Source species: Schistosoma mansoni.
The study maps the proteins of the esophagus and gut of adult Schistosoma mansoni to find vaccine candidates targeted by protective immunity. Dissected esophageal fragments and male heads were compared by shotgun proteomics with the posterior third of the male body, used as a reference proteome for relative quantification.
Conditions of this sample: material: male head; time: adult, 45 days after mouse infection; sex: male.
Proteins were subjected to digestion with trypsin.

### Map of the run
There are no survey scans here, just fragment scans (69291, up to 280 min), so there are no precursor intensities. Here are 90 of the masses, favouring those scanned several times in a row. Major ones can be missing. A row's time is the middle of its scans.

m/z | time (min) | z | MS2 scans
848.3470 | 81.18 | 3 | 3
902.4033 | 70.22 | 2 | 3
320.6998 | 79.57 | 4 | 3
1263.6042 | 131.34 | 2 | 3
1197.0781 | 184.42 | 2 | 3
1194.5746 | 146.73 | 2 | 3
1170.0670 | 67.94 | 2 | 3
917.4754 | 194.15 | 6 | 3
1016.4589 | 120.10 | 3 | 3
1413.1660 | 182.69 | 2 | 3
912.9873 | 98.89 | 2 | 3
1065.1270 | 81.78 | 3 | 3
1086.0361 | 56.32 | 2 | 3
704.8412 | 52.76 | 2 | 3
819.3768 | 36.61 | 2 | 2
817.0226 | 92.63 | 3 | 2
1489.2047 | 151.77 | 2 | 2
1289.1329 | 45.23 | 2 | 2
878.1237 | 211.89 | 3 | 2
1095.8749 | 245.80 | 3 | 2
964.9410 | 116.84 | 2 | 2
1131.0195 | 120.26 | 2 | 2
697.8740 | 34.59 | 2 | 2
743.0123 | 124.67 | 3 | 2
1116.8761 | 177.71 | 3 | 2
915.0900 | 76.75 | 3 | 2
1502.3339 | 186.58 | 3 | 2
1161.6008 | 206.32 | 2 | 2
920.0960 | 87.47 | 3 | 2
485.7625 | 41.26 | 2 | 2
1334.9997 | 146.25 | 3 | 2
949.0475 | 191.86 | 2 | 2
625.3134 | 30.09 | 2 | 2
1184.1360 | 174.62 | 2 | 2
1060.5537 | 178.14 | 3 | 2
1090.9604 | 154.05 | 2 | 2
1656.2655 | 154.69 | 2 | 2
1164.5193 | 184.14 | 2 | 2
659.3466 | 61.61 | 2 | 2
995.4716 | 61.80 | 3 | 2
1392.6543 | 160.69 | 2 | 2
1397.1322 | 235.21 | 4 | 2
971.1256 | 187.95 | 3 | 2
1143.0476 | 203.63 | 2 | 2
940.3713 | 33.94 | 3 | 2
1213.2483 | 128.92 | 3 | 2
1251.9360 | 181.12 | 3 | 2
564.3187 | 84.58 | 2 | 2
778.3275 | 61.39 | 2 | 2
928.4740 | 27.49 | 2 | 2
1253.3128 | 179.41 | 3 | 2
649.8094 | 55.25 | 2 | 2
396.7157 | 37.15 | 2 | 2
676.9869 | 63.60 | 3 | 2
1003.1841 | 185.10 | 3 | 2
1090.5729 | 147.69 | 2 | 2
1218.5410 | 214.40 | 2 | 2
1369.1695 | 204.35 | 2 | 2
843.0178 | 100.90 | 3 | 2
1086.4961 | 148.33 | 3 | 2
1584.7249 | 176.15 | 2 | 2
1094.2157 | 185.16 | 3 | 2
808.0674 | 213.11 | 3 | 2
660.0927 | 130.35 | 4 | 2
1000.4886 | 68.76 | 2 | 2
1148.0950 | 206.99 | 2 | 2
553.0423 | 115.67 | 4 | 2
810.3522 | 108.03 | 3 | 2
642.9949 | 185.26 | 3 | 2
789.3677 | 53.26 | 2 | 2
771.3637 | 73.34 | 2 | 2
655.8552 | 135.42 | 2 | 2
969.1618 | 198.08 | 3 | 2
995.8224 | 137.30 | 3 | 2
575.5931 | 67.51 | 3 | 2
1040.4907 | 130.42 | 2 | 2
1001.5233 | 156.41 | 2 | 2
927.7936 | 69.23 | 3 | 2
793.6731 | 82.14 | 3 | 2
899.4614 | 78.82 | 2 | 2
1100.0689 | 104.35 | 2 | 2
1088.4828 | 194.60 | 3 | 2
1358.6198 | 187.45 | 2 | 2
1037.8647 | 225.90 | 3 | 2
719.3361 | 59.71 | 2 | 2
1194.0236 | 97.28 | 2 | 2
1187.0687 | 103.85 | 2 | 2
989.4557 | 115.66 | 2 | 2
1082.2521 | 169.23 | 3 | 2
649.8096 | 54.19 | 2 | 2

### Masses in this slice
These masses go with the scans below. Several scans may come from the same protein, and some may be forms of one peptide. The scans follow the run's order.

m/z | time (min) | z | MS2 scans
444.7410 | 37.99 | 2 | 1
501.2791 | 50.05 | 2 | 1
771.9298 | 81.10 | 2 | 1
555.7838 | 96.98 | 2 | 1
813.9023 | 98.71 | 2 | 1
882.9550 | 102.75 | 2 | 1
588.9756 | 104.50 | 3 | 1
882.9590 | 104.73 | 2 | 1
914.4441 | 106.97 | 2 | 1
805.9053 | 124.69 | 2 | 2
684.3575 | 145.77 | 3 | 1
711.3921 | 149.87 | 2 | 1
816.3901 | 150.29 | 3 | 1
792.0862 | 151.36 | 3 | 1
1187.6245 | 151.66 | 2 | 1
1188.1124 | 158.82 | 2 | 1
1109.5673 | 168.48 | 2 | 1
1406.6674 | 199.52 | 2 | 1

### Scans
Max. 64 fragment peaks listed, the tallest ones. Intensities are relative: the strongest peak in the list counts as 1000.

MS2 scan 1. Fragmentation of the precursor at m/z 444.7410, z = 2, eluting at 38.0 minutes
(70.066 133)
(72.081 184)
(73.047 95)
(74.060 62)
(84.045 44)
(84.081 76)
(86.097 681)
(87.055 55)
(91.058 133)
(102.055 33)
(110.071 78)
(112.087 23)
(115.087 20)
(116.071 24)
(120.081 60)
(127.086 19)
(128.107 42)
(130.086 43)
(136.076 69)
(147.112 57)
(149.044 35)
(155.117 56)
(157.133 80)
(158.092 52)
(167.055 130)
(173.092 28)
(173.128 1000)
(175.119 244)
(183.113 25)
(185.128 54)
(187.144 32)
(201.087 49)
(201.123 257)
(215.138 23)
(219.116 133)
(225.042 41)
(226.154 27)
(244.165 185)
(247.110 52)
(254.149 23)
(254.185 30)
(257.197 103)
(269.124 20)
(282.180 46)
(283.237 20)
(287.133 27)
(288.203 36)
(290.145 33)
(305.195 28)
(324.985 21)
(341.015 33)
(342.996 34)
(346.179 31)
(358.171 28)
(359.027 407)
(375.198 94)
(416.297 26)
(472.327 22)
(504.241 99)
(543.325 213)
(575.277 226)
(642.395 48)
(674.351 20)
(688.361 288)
Potential peptides:
#1 SILAEAER, probability 99%
Source protein: T-complex protein 1 subunit beta (G4VQK1)
Peak identities: 84.045 E-H2O immonium, 86.097 L/I immonium, 102.055 E immonium, 112.087 R-NH3 immonium, 157.133 internal LA-CO, 158.092 y1-NH3, 173.092 internal AE-CO, 173.128 a2, 175.119 y1, 183.113 b2-H2O, 185.128 internal LA, 201.087 internal AE, 201.123 b2, 287.133 y2-NH3, 358.171 y3-NH3, 375.198 y3, 504.241 y4, 575.277 y5, 688.361 y6

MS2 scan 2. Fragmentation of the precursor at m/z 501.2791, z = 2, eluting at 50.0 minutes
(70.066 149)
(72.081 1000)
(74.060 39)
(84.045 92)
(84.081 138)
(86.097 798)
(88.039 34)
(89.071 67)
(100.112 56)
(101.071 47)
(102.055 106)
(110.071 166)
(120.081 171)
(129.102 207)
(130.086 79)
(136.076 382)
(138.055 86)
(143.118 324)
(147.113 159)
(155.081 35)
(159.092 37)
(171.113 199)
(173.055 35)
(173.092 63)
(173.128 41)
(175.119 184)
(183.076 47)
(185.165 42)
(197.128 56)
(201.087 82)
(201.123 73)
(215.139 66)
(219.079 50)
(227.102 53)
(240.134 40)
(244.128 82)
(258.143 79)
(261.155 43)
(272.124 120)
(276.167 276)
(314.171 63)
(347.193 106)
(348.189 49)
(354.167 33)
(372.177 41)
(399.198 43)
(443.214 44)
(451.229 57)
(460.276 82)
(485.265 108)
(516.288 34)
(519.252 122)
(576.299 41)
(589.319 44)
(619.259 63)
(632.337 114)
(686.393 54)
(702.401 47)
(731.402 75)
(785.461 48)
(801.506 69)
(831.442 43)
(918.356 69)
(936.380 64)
Potential peptides:
#1 VAELELAEK, probability 99%
Source protein: T-complex protein 1 subunit beta (G4VQK1)
Peak identities: 72.081 V immonium, 84.045 E-H2O immonium, 84.081 K-NH3 immonium, 86.097 L/I immonium, 102.055 E immonium, 129.102 y1-H2O, 130.086 y1-NH3, 143.118 a2, 147.113 y1, 171.113 b2, 173.092 internal AE-CO, 183.076 internal AE-H2O, 201.087 internal AE, 258.143 y2-H2O, 314.171 internal AEL, 347.193 y3, 354.167 internal ELE-H2O, 372.177 internal ELE, 443.214 internal AELE, 460.276 y4, 589.319 y5, 702.401 y6, 831.442 y7

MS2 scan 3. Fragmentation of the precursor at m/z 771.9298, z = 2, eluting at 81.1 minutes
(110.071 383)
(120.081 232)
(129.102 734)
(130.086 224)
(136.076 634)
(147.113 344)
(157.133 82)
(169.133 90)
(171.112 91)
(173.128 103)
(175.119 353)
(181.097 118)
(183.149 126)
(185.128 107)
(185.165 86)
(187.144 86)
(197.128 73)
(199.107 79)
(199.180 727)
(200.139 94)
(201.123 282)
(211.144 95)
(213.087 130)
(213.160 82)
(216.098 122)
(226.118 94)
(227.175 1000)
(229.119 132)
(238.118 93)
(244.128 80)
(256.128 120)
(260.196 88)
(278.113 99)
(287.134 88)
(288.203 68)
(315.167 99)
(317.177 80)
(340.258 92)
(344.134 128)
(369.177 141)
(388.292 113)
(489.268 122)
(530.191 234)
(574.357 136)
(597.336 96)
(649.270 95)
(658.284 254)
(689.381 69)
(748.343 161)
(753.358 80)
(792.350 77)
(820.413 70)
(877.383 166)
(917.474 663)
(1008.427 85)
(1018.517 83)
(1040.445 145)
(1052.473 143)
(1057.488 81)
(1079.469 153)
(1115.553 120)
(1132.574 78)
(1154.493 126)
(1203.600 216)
Potential peptides:
#1 ILIANTPMDADKIK, probability 99%
Source protein: T-complex protein 1 subunit beta (G4VQK1)
Peak identities: 129.102 y1-H2O, 130.086 y1-NH3, 147.113 y1, 199.180 a2, 227.175 b2, 260.196 y2, 287.134 internal ANT, 315.167 internal ADK, 340.258 b3, 388.292 y3, 530.191 internal PMDAD, 574.357 y5, 658.284 internal PMDADK, 689.381 y6, 820.413 y7, 917.474 y8, 1018.517 y9, 1132.574 y10, 1203.600 y11

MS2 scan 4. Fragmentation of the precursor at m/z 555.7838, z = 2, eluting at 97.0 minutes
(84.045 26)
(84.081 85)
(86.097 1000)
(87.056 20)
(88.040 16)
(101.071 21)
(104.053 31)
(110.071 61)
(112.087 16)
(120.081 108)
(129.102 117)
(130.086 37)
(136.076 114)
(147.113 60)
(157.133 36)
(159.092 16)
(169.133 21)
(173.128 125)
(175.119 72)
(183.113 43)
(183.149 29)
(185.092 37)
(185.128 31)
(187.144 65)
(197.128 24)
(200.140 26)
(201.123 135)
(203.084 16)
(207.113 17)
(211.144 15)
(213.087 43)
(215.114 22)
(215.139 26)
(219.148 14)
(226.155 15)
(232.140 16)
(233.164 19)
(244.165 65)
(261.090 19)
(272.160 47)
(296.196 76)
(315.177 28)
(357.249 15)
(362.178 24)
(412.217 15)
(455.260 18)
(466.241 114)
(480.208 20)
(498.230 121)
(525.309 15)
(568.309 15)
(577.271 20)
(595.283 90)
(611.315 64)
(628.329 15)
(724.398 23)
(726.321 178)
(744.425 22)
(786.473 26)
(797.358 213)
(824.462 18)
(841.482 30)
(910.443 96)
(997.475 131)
Potential peptides:
#1 ISLAMESFGR, probability 99%
Source protein: T-complex protein 1 subunit beta (G4VQK1)
Peak identities: 84.045 E-H2O immonium, 86.097 L/I immonium, 104.053 M immonium, 112.087 R-NH3 immonium, 120.081 F immonium, 157.133 internal LA-CO, 173.128 a2, 175.119 y1, 183.113 b2-H2O, 185.128 internal LA, 201.123 b2, 203.084 internal AM, 215.114 y2-NH3, 232.140 y2, 261.090 internal ME, 272.160 internal SLA, 296.196 b3-H2O, 362.178 y3-NH3, 466.241 y4, 577.271 y5-H2O, 595.283 y5, 726.321 y6, 797.358 y7, 910.443 y8, 997.475 y9

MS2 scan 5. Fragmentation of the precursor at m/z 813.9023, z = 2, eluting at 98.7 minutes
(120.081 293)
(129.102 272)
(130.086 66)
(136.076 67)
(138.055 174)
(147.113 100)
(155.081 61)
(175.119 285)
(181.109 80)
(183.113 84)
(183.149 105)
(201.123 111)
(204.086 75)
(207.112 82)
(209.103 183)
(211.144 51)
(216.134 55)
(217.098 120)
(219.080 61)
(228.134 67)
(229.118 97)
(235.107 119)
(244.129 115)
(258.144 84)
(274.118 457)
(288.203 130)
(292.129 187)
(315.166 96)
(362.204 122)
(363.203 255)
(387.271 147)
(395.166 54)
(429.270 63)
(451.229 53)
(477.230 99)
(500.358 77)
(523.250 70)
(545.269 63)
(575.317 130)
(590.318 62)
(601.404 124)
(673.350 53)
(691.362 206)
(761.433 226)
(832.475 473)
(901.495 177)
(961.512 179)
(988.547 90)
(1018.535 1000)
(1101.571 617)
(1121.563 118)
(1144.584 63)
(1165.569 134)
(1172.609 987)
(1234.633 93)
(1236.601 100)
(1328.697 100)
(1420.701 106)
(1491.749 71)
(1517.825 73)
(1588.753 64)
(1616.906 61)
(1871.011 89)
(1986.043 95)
Potential peptides:
#1 FSGVAM(+15.99)GEAC(+57.02)TIVLR, probability 99%
Source protein: T-complex protein 1 subunit beta (G4VQK1)
Peak identities: 120.081 F immonium, 175.119 y1, 207.112 a2, 217.098 b2-H2O, 219.080 internal AM(+15.99), 228.134 internal GVA, 235.107 b2, 244.129 internal SGV, 274.118 b3-H2O, 288.203 y2, 292.129 b3, 315.166 internal SGVA, 387.271 y3, 500.358 y4, 545.269 b6-CH4SO, 601.404 y5, 761.433 y6, 832.475 y7, 961.512 y8, 1018.535 y9, 1101.571 y10-CH4SO, 1165.569 y10, 1172.609 y11-CH4SO, 1236.601 y11, 1328.697 y13-CH4SO

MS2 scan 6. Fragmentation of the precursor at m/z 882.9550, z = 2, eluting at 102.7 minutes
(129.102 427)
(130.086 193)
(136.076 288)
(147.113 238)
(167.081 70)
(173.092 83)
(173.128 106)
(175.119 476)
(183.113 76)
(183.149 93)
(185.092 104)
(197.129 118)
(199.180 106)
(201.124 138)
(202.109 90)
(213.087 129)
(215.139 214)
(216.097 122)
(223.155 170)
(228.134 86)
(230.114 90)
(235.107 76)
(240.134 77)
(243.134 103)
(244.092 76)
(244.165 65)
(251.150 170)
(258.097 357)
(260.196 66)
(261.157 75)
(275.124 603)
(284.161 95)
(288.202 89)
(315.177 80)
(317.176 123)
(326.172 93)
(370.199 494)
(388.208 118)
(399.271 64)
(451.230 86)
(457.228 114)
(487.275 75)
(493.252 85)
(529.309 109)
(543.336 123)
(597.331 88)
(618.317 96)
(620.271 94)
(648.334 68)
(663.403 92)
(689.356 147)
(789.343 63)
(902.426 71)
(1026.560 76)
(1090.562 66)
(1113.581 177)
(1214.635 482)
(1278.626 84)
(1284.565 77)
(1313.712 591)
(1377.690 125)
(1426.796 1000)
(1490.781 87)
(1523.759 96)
Potential peptides:
#1 HHLVTSAAEAAEM(+15.99)IIR, probability 90%
Source protein: T-complex protein 1 subunit beta (G4VQK1)
Peak identities: 175.119 y1, 230.114 internal SAA, 275.124 b2, 288.202 y2, 370.199 b3-H2O, 388.208 b3, 487.275 b4, 689.356 y13++, 1026.560 y10-CH4SO, 1090.562 y10, 1113.581 y11-CH4SO, 1214.635 y12-CH4SO, 1278.626 y12, 1377.690 y13, 1490.781 y14

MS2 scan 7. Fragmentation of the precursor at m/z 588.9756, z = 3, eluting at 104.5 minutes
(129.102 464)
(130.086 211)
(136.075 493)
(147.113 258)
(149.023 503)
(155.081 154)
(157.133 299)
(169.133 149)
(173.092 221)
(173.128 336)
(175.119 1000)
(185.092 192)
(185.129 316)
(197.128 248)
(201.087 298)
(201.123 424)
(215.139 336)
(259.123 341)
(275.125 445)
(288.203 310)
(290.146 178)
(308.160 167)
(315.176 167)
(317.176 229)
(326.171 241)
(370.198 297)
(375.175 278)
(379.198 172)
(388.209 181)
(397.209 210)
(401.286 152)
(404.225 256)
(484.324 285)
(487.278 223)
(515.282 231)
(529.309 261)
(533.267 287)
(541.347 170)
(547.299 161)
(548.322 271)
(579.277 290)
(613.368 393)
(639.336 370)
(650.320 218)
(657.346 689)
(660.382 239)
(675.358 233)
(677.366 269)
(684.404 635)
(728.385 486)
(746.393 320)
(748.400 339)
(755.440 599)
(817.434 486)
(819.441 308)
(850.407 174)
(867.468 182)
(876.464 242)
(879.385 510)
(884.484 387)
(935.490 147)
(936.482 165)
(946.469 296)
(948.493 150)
The same neutral mass as scan 6, in a different charge state, but 2 min later. Recurring here: scan 6's b2, b3, b4, y1 and y2.
Potential peptides:
#1 HHLVTSAAEAAEM(+15.99)IIR, probability 99%
Source protein: T-complex protein 1 subunit beta (G4VQK1)
Peak identities: 175.119 y1, 275.125 b2, 288.203 y2, 370.198 b3-H2O, 388.209 b3, 401.286 y3, 484.324 y4-CH4SO, 487.278 b4, 548.322 y4, 613.368 y5-CH4SO, 657.346 b6-H2O, 675.358 b6, 677.366 y5, 684.404 y6-CH4SO, 728.385 b7-H2O, 746.393 b7, 748.400 y6, 755.440 y7-CH4SO, 817.434 b8, 819.441 y7, 884.484 y8-CH4SO, 946.469 b9

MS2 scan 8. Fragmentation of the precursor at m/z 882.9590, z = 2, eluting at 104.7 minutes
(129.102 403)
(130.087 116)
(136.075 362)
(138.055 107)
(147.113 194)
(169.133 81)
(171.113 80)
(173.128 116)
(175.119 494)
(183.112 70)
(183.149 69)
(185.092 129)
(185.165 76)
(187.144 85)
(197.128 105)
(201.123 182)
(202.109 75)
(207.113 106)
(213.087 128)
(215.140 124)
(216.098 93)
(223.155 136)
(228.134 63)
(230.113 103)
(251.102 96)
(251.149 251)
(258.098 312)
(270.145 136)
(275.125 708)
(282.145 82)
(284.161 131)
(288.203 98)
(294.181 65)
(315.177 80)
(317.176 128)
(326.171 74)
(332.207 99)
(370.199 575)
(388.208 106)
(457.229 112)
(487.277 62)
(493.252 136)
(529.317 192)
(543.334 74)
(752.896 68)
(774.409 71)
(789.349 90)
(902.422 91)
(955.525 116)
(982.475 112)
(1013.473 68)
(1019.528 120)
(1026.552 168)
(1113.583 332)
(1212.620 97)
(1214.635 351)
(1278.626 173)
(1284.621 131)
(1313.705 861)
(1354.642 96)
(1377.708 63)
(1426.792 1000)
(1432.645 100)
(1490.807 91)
The same neutral mass as scan 7, at another charge and at about the same time. The peaks in common include scan 7's b2, b3, b4, y1 and y2.
Potential peptides:
#1 HHLVTSAAEAAEM(+15.99)IIR, probability 90%
Source protein: T-complex protein 1 subunit beta (G4VQK1)
Peak identities: 175.119 y1, 230.113 internal SAA, 275.125 b2, 288.203 y2, 370.199 b3-H2O, 388.208 b3, 487.277 b4, 955.525 y9-CH4SO, 1026.552 y10-CH4SO, 1113.583 y11-CH4SO, 1214.635 y12-CH4SO, 1278.626 y12, 1313.705 y13-CH4SO, 1377.708 y13, 1426.792 y14-CH4SO

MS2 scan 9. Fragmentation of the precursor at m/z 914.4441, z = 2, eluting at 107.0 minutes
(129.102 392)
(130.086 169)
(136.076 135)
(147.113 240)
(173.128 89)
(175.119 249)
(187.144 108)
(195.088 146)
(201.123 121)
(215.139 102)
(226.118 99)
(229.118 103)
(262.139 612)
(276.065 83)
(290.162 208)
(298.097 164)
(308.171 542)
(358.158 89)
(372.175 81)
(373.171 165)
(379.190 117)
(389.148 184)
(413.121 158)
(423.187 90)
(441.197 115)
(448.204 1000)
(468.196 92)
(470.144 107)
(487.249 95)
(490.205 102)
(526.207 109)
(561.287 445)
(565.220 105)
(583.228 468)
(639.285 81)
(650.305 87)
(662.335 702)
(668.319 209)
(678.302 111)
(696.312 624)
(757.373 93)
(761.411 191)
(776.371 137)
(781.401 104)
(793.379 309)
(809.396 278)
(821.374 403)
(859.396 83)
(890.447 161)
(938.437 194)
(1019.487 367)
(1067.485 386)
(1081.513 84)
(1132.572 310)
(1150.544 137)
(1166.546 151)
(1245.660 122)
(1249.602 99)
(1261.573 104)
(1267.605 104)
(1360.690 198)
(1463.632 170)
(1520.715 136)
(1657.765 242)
Potential peptides:
#1 LGHC(+57.02)DLIEEVTIGEDK, probability 99%
Source protein: T-complex protein 1 subunit beta (G4VQK1)
Peak identities: 129.102 y1-H2O, 130.086 y1-NH3, 147.113 y1, 173.128 internal VT-CO, 187.144 internal TI-CO, 195.088 internal GH, 201.123 internal VT, 215.139 internal TI, 229.118 internal DL, 262.139 y2, 276.065 internal C(+57.02)D, 290.162 b3-H2O, 298.097 internal HC(+57.02), 308.171 b3, 358.158 internal EEV, 372.175 internal IEE, 373.171 y3-H2O, 389.148 internal C(+57.02)DL, 413.121 internal HC(+57.02)D, 448.204 y4, 468.196 b4, 470.144 internal GHC(+57.02)D, 526.207 internal HC(+57.02)DL, 561.287 y5, 565.220 b5-H2O, 583.228 b5, 662.335 y6, 668.319 a6, 678.302 b6-H2O, 696.312 b6, 761.411 y7, 781.401 a7, 809.396 b7, 890.447 y8, 938.437 b8, 1019.487 y9, 1067.485 b9, 1132.572 y10, 1166.546 b10, 1245.660 y11, 1267.605 b11, 1360.690 y12, 1520.715 y13, 1657.765 y14

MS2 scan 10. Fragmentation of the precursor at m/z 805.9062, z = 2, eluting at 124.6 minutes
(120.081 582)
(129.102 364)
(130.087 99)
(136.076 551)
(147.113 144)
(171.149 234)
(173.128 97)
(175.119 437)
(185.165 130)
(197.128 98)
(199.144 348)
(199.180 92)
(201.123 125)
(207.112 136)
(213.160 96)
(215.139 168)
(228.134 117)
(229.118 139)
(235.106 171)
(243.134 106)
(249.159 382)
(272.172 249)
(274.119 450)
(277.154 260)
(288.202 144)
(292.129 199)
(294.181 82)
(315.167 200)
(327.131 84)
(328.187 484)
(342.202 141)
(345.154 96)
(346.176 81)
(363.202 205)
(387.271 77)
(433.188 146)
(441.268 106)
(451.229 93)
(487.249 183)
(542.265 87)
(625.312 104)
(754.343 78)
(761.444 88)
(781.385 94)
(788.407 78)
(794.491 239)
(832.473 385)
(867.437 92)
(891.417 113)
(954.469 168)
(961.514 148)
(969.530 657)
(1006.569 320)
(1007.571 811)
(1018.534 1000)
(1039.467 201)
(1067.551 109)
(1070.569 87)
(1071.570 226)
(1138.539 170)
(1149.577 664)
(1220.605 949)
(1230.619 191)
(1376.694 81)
Relative to scan 5, the neutral mass is about 15.99 Da lighter. Shared peaks include that scan's b3, y1, y2, y3, y6, y7, y8 and y9. Moved by the same mass: that scan's y10 to 1149.577, y11 to 1220.605.
Potential peptides:
#1 FSGVAMGEAC(+57.02)TIVLR, probability 99%
Source protein: T-complex protein 1 subunit beta (G4VQK1)
Peak identities: 120.081 F immonium, 175.119 y1, 207.112 a2, 228.134 internal GVA, 235.106 b2, 274.119 b3-H2O, 288.202 y2, 292.129 b3, 315.167 internal SGVA, 387.271 y3, 761.444 y6, 832.473 y7, 961.514 y8, 1018.534 y9, 1149.577 y10, 1220.605 y11, 1376.694 y13

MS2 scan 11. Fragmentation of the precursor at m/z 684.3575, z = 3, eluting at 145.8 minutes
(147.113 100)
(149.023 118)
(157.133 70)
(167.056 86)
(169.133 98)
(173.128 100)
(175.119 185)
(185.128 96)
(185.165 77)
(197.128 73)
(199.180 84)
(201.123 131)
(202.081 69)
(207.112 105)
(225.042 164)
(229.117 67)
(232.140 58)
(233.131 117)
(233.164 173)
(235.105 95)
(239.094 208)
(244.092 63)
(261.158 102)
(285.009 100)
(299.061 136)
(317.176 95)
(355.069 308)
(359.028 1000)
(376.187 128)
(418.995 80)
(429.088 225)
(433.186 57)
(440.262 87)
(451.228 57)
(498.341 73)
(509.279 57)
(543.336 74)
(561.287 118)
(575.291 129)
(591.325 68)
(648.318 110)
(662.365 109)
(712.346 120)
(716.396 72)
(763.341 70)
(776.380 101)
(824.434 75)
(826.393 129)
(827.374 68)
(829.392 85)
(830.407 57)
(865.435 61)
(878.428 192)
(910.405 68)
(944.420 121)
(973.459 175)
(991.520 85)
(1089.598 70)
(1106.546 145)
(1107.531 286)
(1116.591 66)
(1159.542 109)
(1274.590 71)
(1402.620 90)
Potential peptides:
#1 LALVTGGEIVSTFDSPETSK, probability 90%
Source protein: T-complex protein 1 subunit beta (G4VQK1)
Peak identities: 147.113 y1, 157.133 a2, 185.128 b2, 561.287 y5, 648.318 y6, 763.341 y7, 910.405 y8
Likely co-fragmented peptide: FSLSNVENWFNHSQNAR (3+, m/z 683.99): 175.119 y1, 235.105 b2, 575.291 y5, 712.346 y6, 826.393 y7, 973.459 y8, 1159.542 y9, 1402.620 y11

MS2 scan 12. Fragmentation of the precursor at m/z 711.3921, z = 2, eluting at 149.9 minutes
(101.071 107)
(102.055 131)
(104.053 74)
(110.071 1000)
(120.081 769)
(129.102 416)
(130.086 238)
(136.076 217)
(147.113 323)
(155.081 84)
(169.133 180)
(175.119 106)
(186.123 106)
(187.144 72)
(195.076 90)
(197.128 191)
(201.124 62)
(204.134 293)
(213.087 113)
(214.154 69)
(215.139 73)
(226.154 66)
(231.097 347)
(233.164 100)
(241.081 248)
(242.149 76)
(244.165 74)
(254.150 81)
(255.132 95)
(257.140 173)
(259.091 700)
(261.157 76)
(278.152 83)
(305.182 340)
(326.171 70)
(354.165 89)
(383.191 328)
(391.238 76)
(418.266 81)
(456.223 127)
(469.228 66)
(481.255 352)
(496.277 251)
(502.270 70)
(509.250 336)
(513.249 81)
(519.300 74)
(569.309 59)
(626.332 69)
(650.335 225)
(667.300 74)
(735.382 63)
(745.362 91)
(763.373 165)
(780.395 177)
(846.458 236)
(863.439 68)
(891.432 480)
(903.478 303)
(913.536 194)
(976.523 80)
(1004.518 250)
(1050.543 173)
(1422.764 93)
Potential peptides:
#1 FQIQYNLPITGK, probability 45%
Source protein: Matrix metallopeptidase-7 (M10 family) (A0A3Q0KP46), if the peptide is right
Peak identities: 101.071 Q immonium, 120.081 F immonium, 129.102 y1-H2O, 130.086 y1-NH3, 136.076 Y immonium, 147.113 y1, 186.123 y2-H2O, 204.134 y2, 305.182 y3, 418.266 y4, 976.523 a8, 1004.518 b8
Likely co-fragmented peptide: EEIFGPVMQIMK (2+, m/z 711.36): 259.091 b2, 278.152 y2, 391.238 y3, 650.335 y5, 846.458 y7, 903.478 y8, 1050.543 y9

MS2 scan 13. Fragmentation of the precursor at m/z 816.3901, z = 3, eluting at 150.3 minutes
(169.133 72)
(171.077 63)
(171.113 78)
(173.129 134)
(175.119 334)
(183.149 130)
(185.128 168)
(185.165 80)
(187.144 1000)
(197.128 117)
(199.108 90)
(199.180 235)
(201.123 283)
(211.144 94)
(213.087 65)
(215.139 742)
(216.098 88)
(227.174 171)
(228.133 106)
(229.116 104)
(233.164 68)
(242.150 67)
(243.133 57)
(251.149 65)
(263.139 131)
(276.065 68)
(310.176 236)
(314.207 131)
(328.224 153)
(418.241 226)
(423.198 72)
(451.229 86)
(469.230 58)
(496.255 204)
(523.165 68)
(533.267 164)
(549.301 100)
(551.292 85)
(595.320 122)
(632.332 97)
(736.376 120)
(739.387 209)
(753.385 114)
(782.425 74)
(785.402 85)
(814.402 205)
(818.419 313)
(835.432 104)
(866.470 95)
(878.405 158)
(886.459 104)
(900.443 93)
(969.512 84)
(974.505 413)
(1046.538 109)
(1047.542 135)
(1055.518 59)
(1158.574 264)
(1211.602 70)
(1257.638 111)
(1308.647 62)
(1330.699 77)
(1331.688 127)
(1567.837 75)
Potential peptides: unidentified

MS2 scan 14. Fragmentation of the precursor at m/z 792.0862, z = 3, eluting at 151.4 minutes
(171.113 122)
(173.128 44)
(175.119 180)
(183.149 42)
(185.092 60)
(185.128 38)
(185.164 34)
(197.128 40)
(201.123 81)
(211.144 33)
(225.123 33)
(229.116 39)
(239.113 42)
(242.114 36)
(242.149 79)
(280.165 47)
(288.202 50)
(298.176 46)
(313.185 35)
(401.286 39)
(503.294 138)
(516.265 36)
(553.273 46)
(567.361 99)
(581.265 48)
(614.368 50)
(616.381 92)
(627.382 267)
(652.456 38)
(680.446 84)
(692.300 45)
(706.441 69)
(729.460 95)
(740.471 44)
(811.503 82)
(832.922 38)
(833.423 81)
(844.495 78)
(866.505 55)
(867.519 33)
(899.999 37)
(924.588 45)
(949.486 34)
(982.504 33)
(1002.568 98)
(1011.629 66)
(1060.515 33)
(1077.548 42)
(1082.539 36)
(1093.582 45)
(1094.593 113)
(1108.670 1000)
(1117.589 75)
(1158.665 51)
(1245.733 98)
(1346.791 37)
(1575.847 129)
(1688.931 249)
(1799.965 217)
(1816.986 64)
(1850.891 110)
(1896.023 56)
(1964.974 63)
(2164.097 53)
Potential peptides:
#1 RLPSIIADNGGYDSADLISQLR, probability 99%
Source protein: T-complex protein 1 subunit beta (G4VQK1)
Peak identities: 175.119 y1, 280.165 internal LPS-H2O, 288.202 y2, 298.176 internal LPS, 503.294 y4, 567.361 b5, 616.381 y5, 680.446 b6, 729.460 y6, 844.495 y7, 866.505 b8, 1002.568 y9, 1077.548 b11-NH3, 1094.593 b11, 1117.589 y10

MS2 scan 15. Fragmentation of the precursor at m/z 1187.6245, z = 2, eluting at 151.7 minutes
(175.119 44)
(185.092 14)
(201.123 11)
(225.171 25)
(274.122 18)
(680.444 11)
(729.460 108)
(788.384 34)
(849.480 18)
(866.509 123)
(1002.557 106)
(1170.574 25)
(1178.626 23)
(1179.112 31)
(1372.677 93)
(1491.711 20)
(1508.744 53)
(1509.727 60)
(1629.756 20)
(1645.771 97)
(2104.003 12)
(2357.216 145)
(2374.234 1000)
Same neutral mass as scan 14, at another charge and at about the same time. Shared peaks include scan 14's b6, b8, y1, y6 and y9.
Potential peptides:
#1 RLPSIIADNGGYDSADLISQLR, probability 60%
Source protein: T-complex protein 1 subunit beta (G4VQK1), if the peptide is right
Peak identities: 175.119 y1, 680.444 b6, 729.460 y6, 849.480 b8-NH3, 866.509 b8, 1002.557 y9, 1179.112 parent-NH3++, 1372.677 b13, 1491.711 y14-NH3, 1508.744 y14, 1645.771 b16, 2374.234 parent

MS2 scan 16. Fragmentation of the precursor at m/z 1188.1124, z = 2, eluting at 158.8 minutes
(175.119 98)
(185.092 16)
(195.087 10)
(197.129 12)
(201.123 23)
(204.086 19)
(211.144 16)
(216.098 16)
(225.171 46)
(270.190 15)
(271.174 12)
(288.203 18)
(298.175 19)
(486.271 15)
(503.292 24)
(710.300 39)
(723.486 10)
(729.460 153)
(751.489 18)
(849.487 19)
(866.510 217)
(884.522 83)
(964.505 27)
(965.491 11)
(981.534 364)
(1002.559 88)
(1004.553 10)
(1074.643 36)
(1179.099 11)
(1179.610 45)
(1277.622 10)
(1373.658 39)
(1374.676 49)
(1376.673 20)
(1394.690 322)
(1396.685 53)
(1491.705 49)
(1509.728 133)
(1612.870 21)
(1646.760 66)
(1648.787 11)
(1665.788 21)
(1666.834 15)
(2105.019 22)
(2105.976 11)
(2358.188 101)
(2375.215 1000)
Compared with scan 14, the neutral mass is about 0.97 Da heavier. Recurring here: scan 14's b8, y1, y2, y4, y6 and y9.
Potential peptides:
#1 RLPSIIADN(+0.98)GGYDSADLISQLR, probability 90%
Source protein: T-complex protein 1 subunit beta (G4VQK1)
Peak identities: 175.119 y1, 185.092 internal PS, 201.123 internal SI, 211.144 internal LP, 216.098 internal SQ, 270.190 b2, 271.174 y2-NH3, 288.203 y2, 298.175 internal LPS, 486.271 y4-NH3, 503.292 y4, 723.486 a7, 729.460 y6, 751.489 b7, 849.487 b8-NH3, 866.510 b8, 964.505 b9-NH3, 981.534 b9, 1002.559 y9, 1179.099 parent-H2O++, 1179.610 parent-NH3++, 1373.658 b13, 1376.673 y13-H2O, 1394.690 y13, 1491.705 y14-H2O, 1509.728 y14, 1646.760 b16, 2375.215 parent

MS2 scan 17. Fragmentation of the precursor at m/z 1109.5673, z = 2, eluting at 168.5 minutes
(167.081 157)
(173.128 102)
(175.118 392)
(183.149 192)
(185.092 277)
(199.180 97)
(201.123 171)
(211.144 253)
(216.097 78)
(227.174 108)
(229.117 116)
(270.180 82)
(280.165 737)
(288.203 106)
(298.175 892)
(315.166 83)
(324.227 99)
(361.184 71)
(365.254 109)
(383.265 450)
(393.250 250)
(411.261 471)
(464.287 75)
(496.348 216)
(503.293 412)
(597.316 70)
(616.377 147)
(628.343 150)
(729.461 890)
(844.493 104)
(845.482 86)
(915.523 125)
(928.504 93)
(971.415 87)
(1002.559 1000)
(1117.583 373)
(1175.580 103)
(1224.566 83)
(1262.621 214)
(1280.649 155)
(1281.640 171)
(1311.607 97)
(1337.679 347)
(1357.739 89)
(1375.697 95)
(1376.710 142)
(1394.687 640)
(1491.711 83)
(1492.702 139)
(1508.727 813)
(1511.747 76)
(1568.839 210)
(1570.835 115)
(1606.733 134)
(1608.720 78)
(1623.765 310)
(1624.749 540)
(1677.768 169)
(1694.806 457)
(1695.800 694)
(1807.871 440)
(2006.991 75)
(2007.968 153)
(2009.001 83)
Compared with scan 14, this peptide measures about 156.12 Da lighter. The peaks in common include scan 14's y1, y2, y4, y5, y6, y7, y9 and y10.
Potential peptides:
#1 LPSIIADNGGYDSADLISQLR, probability 99%
Source protein: T-complex protein 1 subunit beta (G4VQK1)
Peak identities: 167.081 internal PS-H2O, 173.128 internal SI-CO, 175.118 y1, 183.149 a2, 185.092 internal PS, 199.180 internal II-CO, 201.123 internal SI, 211.144 b2, 216.097 internal SQ, 227.174 internal II, 229.117 internal DL, 270.180 a3, 280.165 b3-H2O, 288.203 y2, 298.175 b3, 383.265 a4, 393.250 b4-H2O, 411.261 b4, 503.293 y4, 616.377 y5, 729.461 y6, 844.493 y7, 915.523 y8, 1002.559 y9, 1117.583 y10, 1262.621 y11-H2O, 1280.649 y11, 1337.679 y12, 1394.687 y13, 1491.711 y14-NH3, 1492.702 y14-NH3 isotope, 1508.727 y14, 1606.733 y15-NH3, 1623.765 y15, 1677.768 y16-NH3, 1694.806 y16, 1695.800 y16 isotope, 1807.871 y17

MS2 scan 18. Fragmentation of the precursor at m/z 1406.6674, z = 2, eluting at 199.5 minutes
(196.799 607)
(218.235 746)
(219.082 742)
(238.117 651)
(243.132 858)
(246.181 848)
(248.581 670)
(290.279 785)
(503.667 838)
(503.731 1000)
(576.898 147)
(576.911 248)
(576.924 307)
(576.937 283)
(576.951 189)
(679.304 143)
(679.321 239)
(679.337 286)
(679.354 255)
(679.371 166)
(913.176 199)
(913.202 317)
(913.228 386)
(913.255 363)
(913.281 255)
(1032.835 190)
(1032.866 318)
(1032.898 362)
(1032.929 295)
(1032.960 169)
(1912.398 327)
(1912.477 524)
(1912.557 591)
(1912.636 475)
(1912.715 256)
Potential peptides:
#1 SMGLDMNNGVIADMNELGIIEAYDVK, probability 60%
Source protein: T-complex protein 1 subunit beta (G4VQK1), if the peptide is right
Peak identities: 219.082 b2, 246.181 y2

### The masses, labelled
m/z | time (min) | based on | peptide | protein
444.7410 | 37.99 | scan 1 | SILAEAER | T-complex protein 1 subunit beta (G4VQK1)
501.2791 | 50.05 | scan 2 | VAELELAEK | T-complex protein 1 subunit beta (G4VQK1)
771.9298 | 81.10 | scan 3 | ILIANTPMDADKIK | T-complex protein 1 subunit beta (G4VQK1)
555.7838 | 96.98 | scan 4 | ISLAMESFGR | T-complex protein 1 subunit beta (G4VQK1)
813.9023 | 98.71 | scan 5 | FSGVAM(+15.99)GEAC(+57.02)TIVLR | T-complex protein 1 subunit beta (G4VQK1)
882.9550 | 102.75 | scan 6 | HHLVTSAAEAAEM(+15.99)IIR | T-complex protein 1 subunit beta (G4VQK1)
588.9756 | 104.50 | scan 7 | HHLVTSAAEAAEM(+15.99)IIR | T-complex protein 1 subunit beta (G4VQK1)
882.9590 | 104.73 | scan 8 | HHLVTSAAEAAEM(+15.99)IIR | T-complex protein 1 subunit beta (G4VQK1)
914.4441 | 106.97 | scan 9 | LGHC(+57.02)DLIEEVTIGEDK | T-complex protein 1 subunit beta (G4VQK1)
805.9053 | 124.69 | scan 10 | FSGVAMGEAC(+57.02)TIVLR | T-complex protein 1 subunit beta (G4VQK1)
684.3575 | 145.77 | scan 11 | LALVTGGEIVSTFDSPETSK | T-complex protein 1 subunit beta (G4VQK1)
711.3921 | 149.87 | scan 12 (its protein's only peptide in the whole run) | FQIQYNLPITGK (only a guess) | Matrix metallopeptidase-7 (M10 family) (A0A3Q0KP46), if the peptide is right (rests on one peptide)
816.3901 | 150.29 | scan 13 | not assigned | -
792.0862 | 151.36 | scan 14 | RLPSIIADNGGYDSADLISQLR | T-complex protein 1 subunit beta (G4VQK1)
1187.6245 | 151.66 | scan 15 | RLPSIIADNGGYDSADLISQLR (uncertain) | T-complex protein 1 subunit beta (G4VQK1), if the peptide is right
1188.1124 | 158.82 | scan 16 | RLPSIIADN(+0.98)GGYDSADLISQLR | T-complex protein 1 subunit beta (G4VQK1)
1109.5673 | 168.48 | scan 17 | LPSIIADNGGYDSADLISQLR | T-complex protein 1 subunit beta (G4VQK1)
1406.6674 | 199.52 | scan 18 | SMGLDMNNGVIADMNELGIIEAYDVK (uncertain) | T-complex protein 1 subunit beta (G4VQK1), if the peptide is right

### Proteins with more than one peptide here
- Scans 1, 2, 3, 4, 5, 6, 7, 8, 9, 10, 11, 14, 16 and 17: 10 peptides of T-complex protein 1 subunit beta (G4VQK1). These scans cover residues 189-202, 216-224, 275-310, 314-328, 333-340, 384-393, 397-418 and 453-468 of its 485 residues. Scans 15 and 18 may belong here too.